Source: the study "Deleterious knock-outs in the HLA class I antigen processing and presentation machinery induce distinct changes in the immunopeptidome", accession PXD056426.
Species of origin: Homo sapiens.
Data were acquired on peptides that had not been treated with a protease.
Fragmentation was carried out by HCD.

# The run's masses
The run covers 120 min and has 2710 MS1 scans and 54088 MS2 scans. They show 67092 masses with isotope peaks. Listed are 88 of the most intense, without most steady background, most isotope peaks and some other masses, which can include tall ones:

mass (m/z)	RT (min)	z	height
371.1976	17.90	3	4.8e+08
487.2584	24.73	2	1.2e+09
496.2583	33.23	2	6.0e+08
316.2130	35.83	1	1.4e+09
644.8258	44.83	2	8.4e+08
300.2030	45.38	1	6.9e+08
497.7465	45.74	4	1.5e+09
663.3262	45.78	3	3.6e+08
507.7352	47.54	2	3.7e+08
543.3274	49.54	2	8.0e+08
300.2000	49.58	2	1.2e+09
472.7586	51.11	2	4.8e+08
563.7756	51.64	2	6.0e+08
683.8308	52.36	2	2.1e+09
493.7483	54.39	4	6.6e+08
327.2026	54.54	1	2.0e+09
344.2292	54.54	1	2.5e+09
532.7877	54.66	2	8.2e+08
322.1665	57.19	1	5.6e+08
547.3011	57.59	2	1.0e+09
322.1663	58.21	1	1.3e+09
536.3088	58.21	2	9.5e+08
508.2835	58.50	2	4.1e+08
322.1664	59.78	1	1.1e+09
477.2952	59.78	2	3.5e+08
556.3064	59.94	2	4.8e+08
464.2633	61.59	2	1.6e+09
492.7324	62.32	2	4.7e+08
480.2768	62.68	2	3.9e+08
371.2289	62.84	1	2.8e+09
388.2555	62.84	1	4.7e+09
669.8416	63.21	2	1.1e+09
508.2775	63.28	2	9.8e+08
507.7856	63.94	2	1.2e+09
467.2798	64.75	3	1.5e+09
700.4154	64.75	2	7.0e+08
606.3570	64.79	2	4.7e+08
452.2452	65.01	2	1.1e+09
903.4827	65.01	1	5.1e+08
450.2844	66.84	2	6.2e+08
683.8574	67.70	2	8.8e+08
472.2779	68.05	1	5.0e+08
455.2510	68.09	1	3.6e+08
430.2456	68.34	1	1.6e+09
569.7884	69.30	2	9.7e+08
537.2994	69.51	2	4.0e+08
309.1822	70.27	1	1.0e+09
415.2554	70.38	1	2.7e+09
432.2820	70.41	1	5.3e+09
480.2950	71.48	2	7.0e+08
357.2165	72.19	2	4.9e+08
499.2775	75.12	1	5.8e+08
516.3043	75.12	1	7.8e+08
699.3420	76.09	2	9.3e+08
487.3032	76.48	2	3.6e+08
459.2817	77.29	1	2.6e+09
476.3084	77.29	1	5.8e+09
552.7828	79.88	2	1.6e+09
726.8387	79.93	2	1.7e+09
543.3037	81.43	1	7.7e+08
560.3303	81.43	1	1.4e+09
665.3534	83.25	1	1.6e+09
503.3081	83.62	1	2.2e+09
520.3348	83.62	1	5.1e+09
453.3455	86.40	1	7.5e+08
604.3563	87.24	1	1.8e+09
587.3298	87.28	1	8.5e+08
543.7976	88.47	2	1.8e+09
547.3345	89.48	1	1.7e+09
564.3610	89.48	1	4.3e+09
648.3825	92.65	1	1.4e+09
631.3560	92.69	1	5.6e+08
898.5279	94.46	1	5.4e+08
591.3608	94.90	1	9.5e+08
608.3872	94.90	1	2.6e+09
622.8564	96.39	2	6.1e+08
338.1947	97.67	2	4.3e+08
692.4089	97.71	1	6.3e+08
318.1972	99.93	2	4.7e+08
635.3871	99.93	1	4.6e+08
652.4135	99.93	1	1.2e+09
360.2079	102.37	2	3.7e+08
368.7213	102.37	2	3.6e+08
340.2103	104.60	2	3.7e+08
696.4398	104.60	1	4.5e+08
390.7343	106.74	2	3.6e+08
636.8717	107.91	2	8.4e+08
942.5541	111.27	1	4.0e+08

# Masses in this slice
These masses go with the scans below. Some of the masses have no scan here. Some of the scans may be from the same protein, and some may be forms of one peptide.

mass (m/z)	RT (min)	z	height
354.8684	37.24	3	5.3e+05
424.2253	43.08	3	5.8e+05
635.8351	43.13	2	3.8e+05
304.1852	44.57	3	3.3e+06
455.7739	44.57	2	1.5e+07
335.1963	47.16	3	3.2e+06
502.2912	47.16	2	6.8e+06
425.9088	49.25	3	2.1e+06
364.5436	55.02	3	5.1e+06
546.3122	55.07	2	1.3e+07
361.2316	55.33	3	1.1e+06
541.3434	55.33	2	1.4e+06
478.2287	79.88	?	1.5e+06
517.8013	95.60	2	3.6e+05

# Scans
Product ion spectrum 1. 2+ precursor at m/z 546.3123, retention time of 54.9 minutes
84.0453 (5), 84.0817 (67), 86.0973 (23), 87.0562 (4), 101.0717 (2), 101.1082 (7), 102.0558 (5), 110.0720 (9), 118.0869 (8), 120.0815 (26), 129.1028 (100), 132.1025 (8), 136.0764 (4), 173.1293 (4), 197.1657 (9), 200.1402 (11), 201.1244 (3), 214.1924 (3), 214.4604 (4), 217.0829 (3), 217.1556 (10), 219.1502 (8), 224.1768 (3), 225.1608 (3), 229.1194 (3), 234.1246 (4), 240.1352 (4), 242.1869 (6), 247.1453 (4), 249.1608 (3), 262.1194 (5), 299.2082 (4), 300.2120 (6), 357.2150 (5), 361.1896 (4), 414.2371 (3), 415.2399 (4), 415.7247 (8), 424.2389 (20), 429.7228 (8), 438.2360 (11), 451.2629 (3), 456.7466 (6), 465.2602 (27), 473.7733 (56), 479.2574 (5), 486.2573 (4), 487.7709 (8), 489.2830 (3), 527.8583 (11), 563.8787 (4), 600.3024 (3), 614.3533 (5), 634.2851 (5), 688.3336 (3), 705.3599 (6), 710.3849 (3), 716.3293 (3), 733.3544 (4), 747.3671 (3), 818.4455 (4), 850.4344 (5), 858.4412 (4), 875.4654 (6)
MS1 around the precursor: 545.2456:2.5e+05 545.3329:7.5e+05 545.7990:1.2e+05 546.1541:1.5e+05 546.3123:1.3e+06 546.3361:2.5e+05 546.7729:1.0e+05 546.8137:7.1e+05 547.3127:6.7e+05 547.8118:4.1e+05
Rank 1: KIDEKNFVV
ID confidence: 99%
Protein: UV excision repair protein RAD23 homolog B (RAD23B, P54727)
Identified fragments: 84.0453 immonium E-H2O, 84.0817 immonium K-NH3, 86.0973 immonium L/I, 87.0562 immonium N, 101.1082 a1, 102.0558 immonium E, 118.0869 y1, 120.0815 immonium F, 214.1924 a2, 217.1556 y2, 224.1768 b2-H2O, 225.1608 b2-NH3, 242.1869 b2, 357.2150 b3, 361.1896 int. NFV, 429.7228 b7-NH3++, 438.2360 b7++, 479.2574 b8-NH3++, 486.2573 b4, 487.7709 b8++, 489.2830 int. KNFV, 614.3533 b5, 710.3849 b6-H2O, 850.4344 y7, 858.4412 b7-NH3, 875.4654 b7

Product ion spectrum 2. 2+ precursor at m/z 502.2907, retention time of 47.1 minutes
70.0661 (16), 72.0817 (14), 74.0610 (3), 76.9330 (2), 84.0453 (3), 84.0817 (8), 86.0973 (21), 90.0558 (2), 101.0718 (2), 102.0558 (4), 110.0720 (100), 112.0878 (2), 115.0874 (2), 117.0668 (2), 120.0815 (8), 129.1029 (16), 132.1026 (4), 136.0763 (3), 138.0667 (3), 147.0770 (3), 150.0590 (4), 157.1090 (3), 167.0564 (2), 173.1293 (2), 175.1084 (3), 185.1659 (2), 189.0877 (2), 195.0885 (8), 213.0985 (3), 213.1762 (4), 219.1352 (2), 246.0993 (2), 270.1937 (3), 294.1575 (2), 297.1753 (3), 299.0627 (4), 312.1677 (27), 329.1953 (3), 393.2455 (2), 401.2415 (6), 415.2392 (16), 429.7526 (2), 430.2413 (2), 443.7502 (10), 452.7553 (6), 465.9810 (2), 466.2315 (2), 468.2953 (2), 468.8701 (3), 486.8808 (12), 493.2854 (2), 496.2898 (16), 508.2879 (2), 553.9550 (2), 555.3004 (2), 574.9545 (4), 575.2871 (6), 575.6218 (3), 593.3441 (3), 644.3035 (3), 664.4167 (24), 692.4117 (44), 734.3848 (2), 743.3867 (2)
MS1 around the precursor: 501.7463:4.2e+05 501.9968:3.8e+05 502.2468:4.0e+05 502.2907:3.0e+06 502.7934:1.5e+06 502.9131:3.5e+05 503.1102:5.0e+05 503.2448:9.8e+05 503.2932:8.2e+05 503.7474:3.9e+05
Rank 1: RLPEPVHGV
ID confidence: 99%
Protein: WD repeat-containing protein 90 (WDR90, Q96KV7)
Identified fragments: 70.0661 immonium P, 72.0817 immonium V, 84.0453 immonium E-H2O, 86.0973 immonium L/I, 102.0558 immonium E, 110.0720 immonium H, 112.0878 immonium R-NH3, 175.1084 y2, 195.0885 int. HG, 270.1937 b2, 294.1575 y3-H2O, 297.1753 b5++, 312.1677 y3, 415.2392 b7++, 443.7502 b8++, 468.2953 a4, 493.2854 precursor-H2O++, 496.2898 b4, 508.2879 y5, 593.3441 b5, 664.4167 a6, 692.4117 b6, 734.3848 y7

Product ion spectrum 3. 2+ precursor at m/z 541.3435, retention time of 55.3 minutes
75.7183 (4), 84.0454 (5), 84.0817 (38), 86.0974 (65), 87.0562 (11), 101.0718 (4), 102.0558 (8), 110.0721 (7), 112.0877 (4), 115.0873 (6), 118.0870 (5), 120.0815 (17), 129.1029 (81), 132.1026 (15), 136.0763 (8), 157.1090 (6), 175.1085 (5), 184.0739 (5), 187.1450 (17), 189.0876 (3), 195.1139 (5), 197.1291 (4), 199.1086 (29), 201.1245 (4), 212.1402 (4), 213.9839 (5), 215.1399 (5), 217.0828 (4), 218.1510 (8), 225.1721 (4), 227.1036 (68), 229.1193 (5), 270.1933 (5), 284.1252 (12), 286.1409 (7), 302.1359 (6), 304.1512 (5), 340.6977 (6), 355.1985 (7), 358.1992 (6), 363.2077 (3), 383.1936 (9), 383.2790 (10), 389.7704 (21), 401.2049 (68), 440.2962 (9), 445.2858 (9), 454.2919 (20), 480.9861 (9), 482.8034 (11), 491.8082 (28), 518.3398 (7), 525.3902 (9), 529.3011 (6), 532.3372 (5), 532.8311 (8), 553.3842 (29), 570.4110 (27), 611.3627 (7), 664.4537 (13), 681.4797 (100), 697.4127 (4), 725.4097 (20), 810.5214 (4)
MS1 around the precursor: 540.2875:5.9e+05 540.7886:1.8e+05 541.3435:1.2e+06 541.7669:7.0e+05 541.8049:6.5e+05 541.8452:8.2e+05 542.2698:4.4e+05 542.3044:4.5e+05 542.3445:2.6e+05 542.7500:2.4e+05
Rank 1: RIIGLKPEGV
ID confidence: 99%
Protein: Sodium/potassium-transporting ATPase subunit beta-3 (ATP1B3, P54709)
Identified fragments: 84.0454 immonium E-H2O, 84.0817 immonium K-NH3, 86.0974 immonium L/I, 102.0558 immonium E, 112.0877 immonium R-NH3, 118.0870 y1, 175.1085 y2, 199.1086 int. PE-CO, 227.1036 int. PE, 270.1933 b2, 284.1252 int. PEG, 286.1409 y3-H2O, 304.1512 y3, 355.1985 int. KPE, 383.1936 y4-H2O, 383.2790 b3, 389.7704 b7++, 401.2049 y4, 440.2962 b4, 445.2858 b8-H2O++, 454.2919 b8++, 482.8034 b9++, 525.3902 a5, 529.3011 y5, 532.3372 precursor-H2O++, 532.8311 precursor-NH3++, 553.3842 b5, 664.4537 b6-NH3, 681.4797 b6

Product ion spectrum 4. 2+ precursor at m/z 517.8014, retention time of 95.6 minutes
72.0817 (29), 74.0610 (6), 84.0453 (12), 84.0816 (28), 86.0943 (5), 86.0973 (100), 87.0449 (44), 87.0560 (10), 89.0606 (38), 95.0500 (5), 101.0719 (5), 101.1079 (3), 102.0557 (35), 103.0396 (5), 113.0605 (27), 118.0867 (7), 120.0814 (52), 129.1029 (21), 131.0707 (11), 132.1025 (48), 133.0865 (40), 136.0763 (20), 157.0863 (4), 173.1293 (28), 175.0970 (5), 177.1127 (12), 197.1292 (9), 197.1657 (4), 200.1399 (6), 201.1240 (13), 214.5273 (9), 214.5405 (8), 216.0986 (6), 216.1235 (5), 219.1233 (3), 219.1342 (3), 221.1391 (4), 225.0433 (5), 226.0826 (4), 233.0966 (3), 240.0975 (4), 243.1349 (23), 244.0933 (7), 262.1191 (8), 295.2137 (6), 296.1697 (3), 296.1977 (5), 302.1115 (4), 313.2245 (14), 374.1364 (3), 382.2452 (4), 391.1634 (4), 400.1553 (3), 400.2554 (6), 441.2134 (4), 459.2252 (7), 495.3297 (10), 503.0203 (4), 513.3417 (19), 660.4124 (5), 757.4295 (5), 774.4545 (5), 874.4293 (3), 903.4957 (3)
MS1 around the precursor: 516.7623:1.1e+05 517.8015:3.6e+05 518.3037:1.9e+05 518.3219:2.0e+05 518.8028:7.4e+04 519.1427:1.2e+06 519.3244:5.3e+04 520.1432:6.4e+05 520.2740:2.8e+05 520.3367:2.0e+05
Rank 1: KALSIFNEL
ID confidence: 99%
Protein: Cell division cycle protein 23 homolog (CDC23, Q9UJX2)
Identified fragments: 84.0453 immonium E-H2O, 84.0816 immonium K-NH3, 86.0973 immonium L/I, 87.0560 immonium N, 101.1079 a1, 102.0557 immonium E, 120.0814 immonium F, 132.1025 y1, 200.1399 b2, 243.1349 y2-H2O, 295.2137 b3-H2O, 296.1977 b3-NH3, 313.2245 b3, 382.2452 b4-H2O, 391.1634 int. FNE, 400.2554 b4, 495.3297 b5-H2O, 513.3417 b5, 660.4124 b6, 757.4295 b7-NH3, 774.4545 b7, 903.4957 b8

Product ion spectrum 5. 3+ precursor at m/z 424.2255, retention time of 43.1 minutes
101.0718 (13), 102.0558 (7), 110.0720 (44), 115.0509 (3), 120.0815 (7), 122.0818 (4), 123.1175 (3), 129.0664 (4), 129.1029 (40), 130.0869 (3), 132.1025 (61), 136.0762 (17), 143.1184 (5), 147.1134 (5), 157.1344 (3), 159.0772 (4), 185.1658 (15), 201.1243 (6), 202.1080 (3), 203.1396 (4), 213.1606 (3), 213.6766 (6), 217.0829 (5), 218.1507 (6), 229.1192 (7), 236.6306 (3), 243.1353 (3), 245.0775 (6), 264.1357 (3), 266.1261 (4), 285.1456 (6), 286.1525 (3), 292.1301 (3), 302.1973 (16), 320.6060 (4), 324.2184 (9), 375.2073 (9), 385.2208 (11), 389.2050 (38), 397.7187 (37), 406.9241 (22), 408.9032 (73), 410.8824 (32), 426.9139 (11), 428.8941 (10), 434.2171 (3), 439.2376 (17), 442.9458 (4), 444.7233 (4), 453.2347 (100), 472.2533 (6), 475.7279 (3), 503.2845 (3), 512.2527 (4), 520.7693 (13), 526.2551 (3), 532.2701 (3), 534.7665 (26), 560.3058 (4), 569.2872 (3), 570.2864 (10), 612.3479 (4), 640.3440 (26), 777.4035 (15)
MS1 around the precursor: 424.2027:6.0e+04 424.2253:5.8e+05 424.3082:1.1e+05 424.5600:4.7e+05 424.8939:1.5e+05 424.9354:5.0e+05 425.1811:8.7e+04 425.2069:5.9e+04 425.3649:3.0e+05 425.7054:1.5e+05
Rank 1: REVSPAHQYAL
ID confidence: 99%
Protein: Prenylated Rab acceptor protein 1 (RABAC1, Q9UI14)
Identified fragments: 101.0718 immonium Q, 102.0558 immonium E, 110.0720 immonium H, 132.1025 y1, 136.0762 immonium Y, 201.1243 int. EV-CO, 203.1396 y2, 229.1192 int. EV, 236.6306 b4++, 264.1357 int. QY-CO, 266.1261 int. HQ, 286.1525 b2, 292.1301 int. QY, 385.2208 b3, 389.2050 b7++, 434.2171 int. PAHQ, 444.7233 b8-NH3++, 453.2347 b8++, 472.2533 b4, 526.2551 b9-NH3++, 534.7665 b9++, 570.2864 b10++, 612.3479 a6, 640.3440 b6, 777.4035 b7

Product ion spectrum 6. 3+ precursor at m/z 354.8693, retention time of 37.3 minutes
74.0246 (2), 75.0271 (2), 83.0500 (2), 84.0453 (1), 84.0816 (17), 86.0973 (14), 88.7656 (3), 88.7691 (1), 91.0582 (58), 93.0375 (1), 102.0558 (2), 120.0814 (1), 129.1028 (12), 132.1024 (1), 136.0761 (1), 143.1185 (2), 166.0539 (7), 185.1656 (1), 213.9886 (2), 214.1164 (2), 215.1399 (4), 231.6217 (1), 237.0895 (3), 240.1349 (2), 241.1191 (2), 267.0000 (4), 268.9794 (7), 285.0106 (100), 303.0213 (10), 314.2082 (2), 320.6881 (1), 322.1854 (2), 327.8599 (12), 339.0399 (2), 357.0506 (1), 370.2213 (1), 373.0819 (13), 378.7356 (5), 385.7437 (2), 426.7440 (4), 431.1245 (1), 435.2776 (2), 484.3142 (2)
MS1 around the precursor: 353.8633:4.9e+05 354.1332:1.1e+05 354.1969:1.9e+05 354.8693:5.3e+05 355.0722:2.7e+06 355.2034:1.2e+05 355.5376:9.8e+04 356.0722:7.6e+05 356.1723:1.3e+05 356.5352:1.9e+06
Rank 1: KEEKGIVLM(ox)
ID confidence: 45%
Alternatives: TLVVAGM(ox)VGSI (10%)
Protein: ATP synthase mitochondrial F1 complex assembly factor 1 (ATPAF1, Q5TC12), if the peptide is right
Identified fragments, taking the likeliest candidate: 84.0453 immonium E-H2O, 84.0816 immonium K-NH3, 86.0973 immonium L/I, 102.0558 immonium E, 166.0539 y1, 215.1399 y2-CH4SO, 240.1349 b2-H2O, 241.1191 b2-NH3, 314.2082 y3-CH4SO, 484.3142 y5-CH4SO

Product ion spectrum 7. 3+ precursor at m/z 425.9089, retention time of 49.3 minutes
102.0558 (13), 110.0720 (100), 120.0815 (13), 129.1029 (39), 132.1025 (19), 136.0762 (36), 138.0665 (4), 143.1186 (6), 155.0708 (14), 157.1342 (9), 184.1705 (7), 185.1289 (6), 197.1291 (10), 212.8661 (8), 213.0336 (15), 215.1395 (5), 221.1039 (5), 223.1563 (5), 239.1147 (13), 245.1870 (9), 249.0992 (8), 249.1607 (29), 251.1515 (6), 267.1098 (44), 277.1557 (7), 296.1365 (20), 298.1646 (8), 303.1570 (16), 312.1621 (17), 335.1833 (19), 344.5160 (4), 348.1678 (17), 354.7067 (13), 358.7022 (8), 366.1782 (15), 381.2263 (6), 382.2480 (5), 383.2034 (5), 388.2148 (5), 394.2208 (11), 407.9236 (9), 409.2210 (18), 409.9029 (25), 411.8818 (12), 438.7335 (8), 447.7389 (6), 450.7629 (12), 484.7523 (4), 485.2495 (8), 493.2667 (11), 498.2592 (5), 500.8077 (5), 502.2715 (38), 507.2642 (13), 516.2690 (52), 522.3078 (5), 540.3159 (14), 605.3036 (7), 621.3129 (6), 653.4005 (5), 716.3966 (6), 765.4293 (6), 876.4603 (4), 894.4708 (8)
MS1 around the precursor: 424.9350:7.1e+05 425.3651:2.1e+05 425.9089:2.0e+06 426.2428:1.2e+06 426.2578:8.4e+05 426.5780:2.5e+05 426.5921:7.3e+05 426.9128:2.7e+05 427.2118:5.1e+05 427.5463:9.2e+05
Rank 1: HEVKEIGTHIL
ID confidence: 99%
Protein: Trafficking protein particle complex subunit 13 (TRAPPC13, A5PLN9)
Identified fragments: 102.0558 immonium E, 110.0720 immonium H, 132.1025 y1, 223.1563 int. HI-CO, 239.1147 a2, 245.1870 y2, 249.0992 b2-H2O, 251.1515 int. HI, 267.1098 b2, 296.1365 int. GTH, 303.1570 b5-H2O++, 312.1621 b5++, 348.1678 b3-H2O, 366.1782 b3, 382.2480 y3, 409.2210 int. IGTH, 438.7335 b8-H2O++, 447.7389 b8++, 507.2642 b9-H2O++, 516.2690 b9++, 522.3078 y5-H2O, 540.3159 y5, 605.3036 b5-H2O, 653.4005 y6, 876.4603 b8-H2O, 894.4708 b8

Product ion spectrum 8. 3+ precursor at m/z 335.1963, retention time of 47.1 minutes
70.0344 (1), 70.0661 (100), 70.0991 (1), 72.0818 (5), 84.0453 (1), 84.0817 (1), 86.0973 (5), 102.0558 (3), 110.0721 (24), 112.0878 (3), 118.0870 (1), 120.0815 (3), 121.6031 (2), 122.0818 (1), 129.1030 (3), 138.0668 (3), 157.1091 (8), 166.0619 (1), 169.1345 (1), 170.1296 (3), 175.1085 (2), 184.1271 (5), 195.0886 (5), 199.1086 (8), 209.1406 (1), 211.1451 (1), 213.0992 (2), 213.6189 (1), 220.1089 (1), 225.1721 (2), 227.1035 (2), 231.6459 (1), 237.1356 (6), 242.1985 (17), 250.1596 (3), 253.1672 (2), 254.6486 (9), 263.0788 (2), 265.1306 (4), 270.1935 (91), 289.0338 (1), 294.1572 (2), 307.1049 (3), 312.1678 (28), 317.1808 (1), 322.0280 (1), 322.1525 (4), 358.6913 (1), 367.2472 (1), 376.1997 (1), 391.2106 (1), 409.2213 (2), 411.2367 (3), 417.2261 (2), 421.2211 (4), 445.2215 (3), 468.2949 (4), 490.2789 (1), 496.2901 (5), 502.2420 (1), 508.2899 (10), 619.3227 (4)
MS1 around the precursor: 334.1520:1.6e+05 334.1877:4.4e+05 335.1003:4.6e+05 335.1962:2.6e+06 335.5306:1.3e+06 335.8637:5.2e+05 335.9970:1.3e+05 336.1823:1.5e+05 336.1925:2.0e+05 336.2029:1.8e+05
The same neutral mass as scan 2, in a different charge state and at about the same time. Recurring here: that scan's b2, b4, y2, y3 and y5.
Rank 1: RLPEPVHGV
ID confidence: 99%
Protein: WD repeat-containing protein 90 (WDR90, Q96KV7)
Identified fragments: 70.0661 immonium P, 72.0818 immonium V, 84.0453 immonium E-H2O, 86.0973 immonium L/I, 102.0558 immonium E, 110.0721 immonium H, 112.0878 immonium R-NH3, 118.0870 y1, 175.1085 y2, 184.1271 b3++, 195.0886 int. HG, 199.1086 int. PE-CO, 209.1406 int. VH-CO, 211.1451 int. LP, 227.1035 int. PE, 237.1356 int. VH, 242.1985 a2, 253.1672 b2-NH3, 254.6486 y5++, 270.1935 b2, 294.1572 y3-H2O, 312.1678 y3, 358.6913 y7-H2O++, 367.2472 b3, 391.2106 int. PVHG, 411.2367 y4, 468.2949 a4, 496.2901 b4, 508.2899 y5, 619.3227 y6-H2O

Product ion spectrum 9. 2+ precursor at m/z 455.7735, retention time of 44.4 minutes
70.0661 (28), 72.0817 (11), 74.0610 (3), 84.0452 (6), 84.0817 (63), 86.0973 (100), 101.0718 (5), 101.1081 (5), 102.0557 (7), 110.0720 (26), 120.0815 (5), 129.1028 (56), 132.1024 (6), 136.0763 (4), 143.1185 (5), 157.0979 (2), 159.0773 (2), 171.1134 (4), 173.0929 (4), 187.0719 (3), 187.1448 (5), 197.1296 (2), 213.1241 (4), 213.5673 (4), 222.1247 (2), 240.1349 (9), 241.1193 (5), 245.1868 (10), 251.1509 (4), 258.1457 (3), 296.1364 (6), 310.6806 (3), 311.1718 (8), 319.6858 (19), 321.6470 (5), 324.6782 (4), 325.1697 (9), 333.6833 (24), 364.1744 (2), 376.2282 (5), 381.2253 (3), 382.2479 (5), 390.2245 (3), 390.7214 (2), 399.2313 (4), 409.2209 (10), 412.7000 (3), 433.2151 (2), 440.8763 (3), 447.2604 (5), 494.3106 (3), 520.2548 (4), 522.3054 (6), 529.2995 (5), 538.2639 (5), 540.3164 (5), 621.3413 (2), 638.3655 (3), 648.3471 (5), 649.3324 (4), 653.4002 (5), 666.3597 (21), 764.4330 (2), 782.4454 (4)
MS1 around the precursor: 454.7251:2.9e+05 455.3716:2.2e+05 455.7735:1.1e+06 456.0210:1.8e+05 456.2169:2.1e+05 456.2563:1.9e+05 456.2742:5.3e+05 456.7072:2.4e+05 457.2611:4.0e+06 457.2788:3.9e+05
Compared with scan 7, this peptide measures about 365.17 Da lighter. The peaks in common include that scan's y1, y2, y3, y5 and y6. Shifted by that mass, divided by the ion's charge: that scan's b8 to 529.2995 (b5 here), b9++ to 333.6833 (b6++ here).
Rank 1: KEIGTHIL
ID confidence: 99%
Protein: Trafficking protein particle complex subunit 13 (TRAPPC13, A5PLN9)
Identified fragments: 74.0610 immonium T, 84.0452 immonium E-H2O, 84.0817 immonium K-NH3, 86.0973 immonium L/I, 101.1081 a1, 102.0557 immonium E, 110.0720 immonium H, 132.1024 y1, 143.1185 int. IG-CO, 159.0773 int. GT, 171.1134 int. IG, 240.1349 b2-H2O, 241.1193 b2-NH3, 245.1868 y2, 251.1509 int. HI, 258.1457 b2, 296.1364 int. GTH, 324.6782 b6-H2O++, 325.1697 b6-NH3++, 333.6833 b6++, 382.2479 y3, 390.2245 b7++, 409.2209 int. IGTH, 447.2604 precursor-NH3++, 522.3054 y5-H2O, 529.2995 b5, 540.3164 y5, 638.3655 a6, 648.3471 b6-H2O, 649.3324 b6-NH3, 653.4002 y6, 666.3597 b6, 764.4330 y7-H2O, 782.4454 y7

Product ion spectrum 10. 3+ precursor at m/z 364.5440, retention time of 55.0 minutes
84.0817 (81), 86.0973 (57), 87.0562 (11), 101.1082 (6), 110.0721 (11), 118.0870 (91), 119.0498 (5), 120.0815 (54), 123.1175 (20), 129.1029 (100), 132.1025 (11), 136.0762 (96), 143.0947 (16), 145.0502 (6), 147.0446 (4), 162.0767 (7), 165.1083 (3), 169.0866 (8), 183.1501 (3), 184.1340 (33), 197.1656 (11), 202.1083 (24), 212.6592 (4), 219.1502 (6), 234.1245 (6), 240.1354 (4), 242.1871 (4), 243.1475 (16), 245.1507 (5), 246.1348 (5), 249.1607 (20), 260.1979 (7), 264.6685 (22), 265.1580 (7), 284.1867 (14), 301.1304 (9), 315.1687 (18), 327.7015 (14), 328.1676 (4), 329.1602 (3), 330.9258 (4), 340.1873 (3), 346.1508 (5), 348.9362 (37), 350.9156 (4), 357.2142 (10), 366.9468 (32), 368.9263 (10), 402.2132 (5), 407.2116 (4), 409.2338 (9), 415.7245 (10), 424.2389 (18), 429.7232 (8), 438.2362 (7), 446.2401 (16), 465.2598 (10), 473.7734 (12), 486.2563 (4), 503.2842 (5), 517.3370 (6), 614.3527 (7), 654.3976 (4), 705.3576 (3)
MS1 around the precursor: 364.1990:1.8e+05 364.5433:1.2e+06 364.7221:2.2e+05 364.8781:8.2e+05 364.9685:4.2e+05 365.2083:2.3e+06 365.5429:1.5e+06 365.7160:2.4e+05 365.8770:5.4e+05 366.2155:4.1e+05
Same neutral mass as scan 1, at another charge and at about the same time. The peaks in common include that scan's b2, b3, b4, b5, b7++ and y1.
Rank 1: KIDEKNFVV
ID confidence: 99%
Protein: UV excision repair protein RAD23 homolog B (RAD23B, P54727)
Identified fragments: 84.0817 immonium K-NH3, 86.0973 immonium L/I, 87.0562 immonium N, 101.1082 a1, 118.0870 y1, 120.0815 immonium F, 242.1871 b2, 340.1873 b3-NH3, 357.2142 b3, 429.7232 b7-NH3++, 438.2362 b7++, 486.2563 b4, 614.3527 b5

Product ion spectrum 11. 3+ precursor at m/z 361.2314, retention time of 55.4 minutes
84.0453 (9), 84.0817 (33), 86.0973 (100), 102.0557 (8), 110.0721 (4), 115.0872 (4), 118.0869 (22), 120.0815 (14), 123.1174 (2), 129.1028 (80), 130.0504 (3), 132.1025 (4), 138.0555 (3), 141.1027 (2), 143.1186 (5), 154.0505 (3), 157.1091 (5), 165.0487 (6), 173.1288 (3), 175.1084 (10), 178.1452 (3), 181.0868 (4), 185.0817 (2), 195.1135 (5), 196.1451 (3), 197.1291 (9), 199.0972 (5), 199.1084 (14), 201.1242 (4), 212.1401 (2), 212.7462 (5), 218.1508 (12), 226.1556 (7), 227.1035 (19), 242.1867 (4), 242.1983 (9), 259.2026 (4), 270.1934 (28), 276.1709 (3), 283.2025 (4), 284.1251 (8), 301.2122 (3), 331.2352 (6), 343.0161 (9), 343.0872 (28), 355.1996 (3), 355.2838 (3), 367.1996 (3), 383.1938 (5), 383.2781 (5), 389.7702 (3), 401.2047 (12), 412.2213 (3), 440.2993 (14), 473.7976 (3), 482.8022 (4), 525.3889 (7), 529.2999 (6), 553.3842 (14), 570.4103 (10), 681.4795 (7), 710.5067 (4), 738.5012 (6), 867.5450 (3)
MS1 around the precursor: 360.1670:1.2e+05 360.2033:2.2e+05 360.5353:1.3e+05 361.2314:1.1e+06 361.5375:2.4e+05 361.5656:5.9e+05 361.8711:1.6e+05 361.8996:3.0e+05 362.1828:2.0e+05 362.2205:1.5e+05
Same neutral mass as scan 3, at another charge and at about the same time. Shared peaks include that scan's b5, b6, b7++, b9++, y1, y2, y4 and y5.
Rank 1: RIIGLKPEGV
ID confidence: 99%
Protein: Sodium/potassium-transporting ATPase subunit beta-3 (ATP1B3, P54709)
Identified fragments: 84.0453 immonium E-H2O, 84.0817 immonium K-NH3, 86.0973 immonium L/I, 102.0557 immonium E, 118.0869 y1, 175.1084 y2, 212.1401 b4-NH3++, 242.1983 a2, 270.1934 b2, 284.1251 int. PEG, 355.1996 int. KPE, 355.2838 a3, 383.1938 y4-H2O, 383.2781 b3, 389.7702 b7++, 401.2047 y4, 412.2213 int. KPEG, 440.2993 b4, 473.7976 b9-H2O++, 482.8022 b9++, 525.3889 a5, 529.2999 y5, 553.3842 b5, 681.4795 b6

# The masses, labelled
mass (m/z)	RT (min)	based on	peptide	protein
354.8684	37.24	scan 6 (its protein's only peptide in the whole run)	KEEKGIVLM(ox) (only a guess)	ATPAF1, if the peptide is right (rests on one peptide)
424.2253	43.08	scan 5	REVSPAHQYAL	RABAC1
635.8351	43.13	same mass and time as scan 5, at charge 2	REVSPAHQYAL	RABAC1
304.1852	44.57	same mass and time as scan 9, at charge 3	KEIGTHIL	TRAPPC13
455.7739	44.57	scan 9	KEIGTHIL	TRAPPC13
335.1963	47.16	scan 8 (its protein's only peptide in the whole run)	RLPEPVHGV	WDR90 (rests on one peptide)
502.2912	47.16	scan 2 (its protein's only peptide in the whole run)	RLPEPVHGV	WDR90 (rests on one peptide)
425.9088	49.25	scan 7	HEVKEIGTHIL	TRAPPC13
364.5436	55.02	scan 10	KIDEKNFVV	RAD23B
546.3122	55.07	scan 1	KIDEKNFVV	RAD23B
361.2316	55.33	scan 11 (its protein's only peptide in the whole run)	RIIGLKPEGV	ATP1B3 (rests on one peptide)
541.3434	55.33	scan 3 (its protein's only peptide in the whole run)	RIIGLKPEGV	ATP1B3 (rests on one peptide)
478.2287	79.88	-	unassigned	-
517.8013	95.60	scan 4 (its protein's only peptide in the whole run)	KALSIFNEL	CDC23 (rests on one peptide)

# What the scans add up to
- Scans 7 and 9: 2 peptides of Trafficking protein particle complex subunit 13 (TRAPPC13, A5PLN9). These scans cover residues 134-144 of its 417 residues.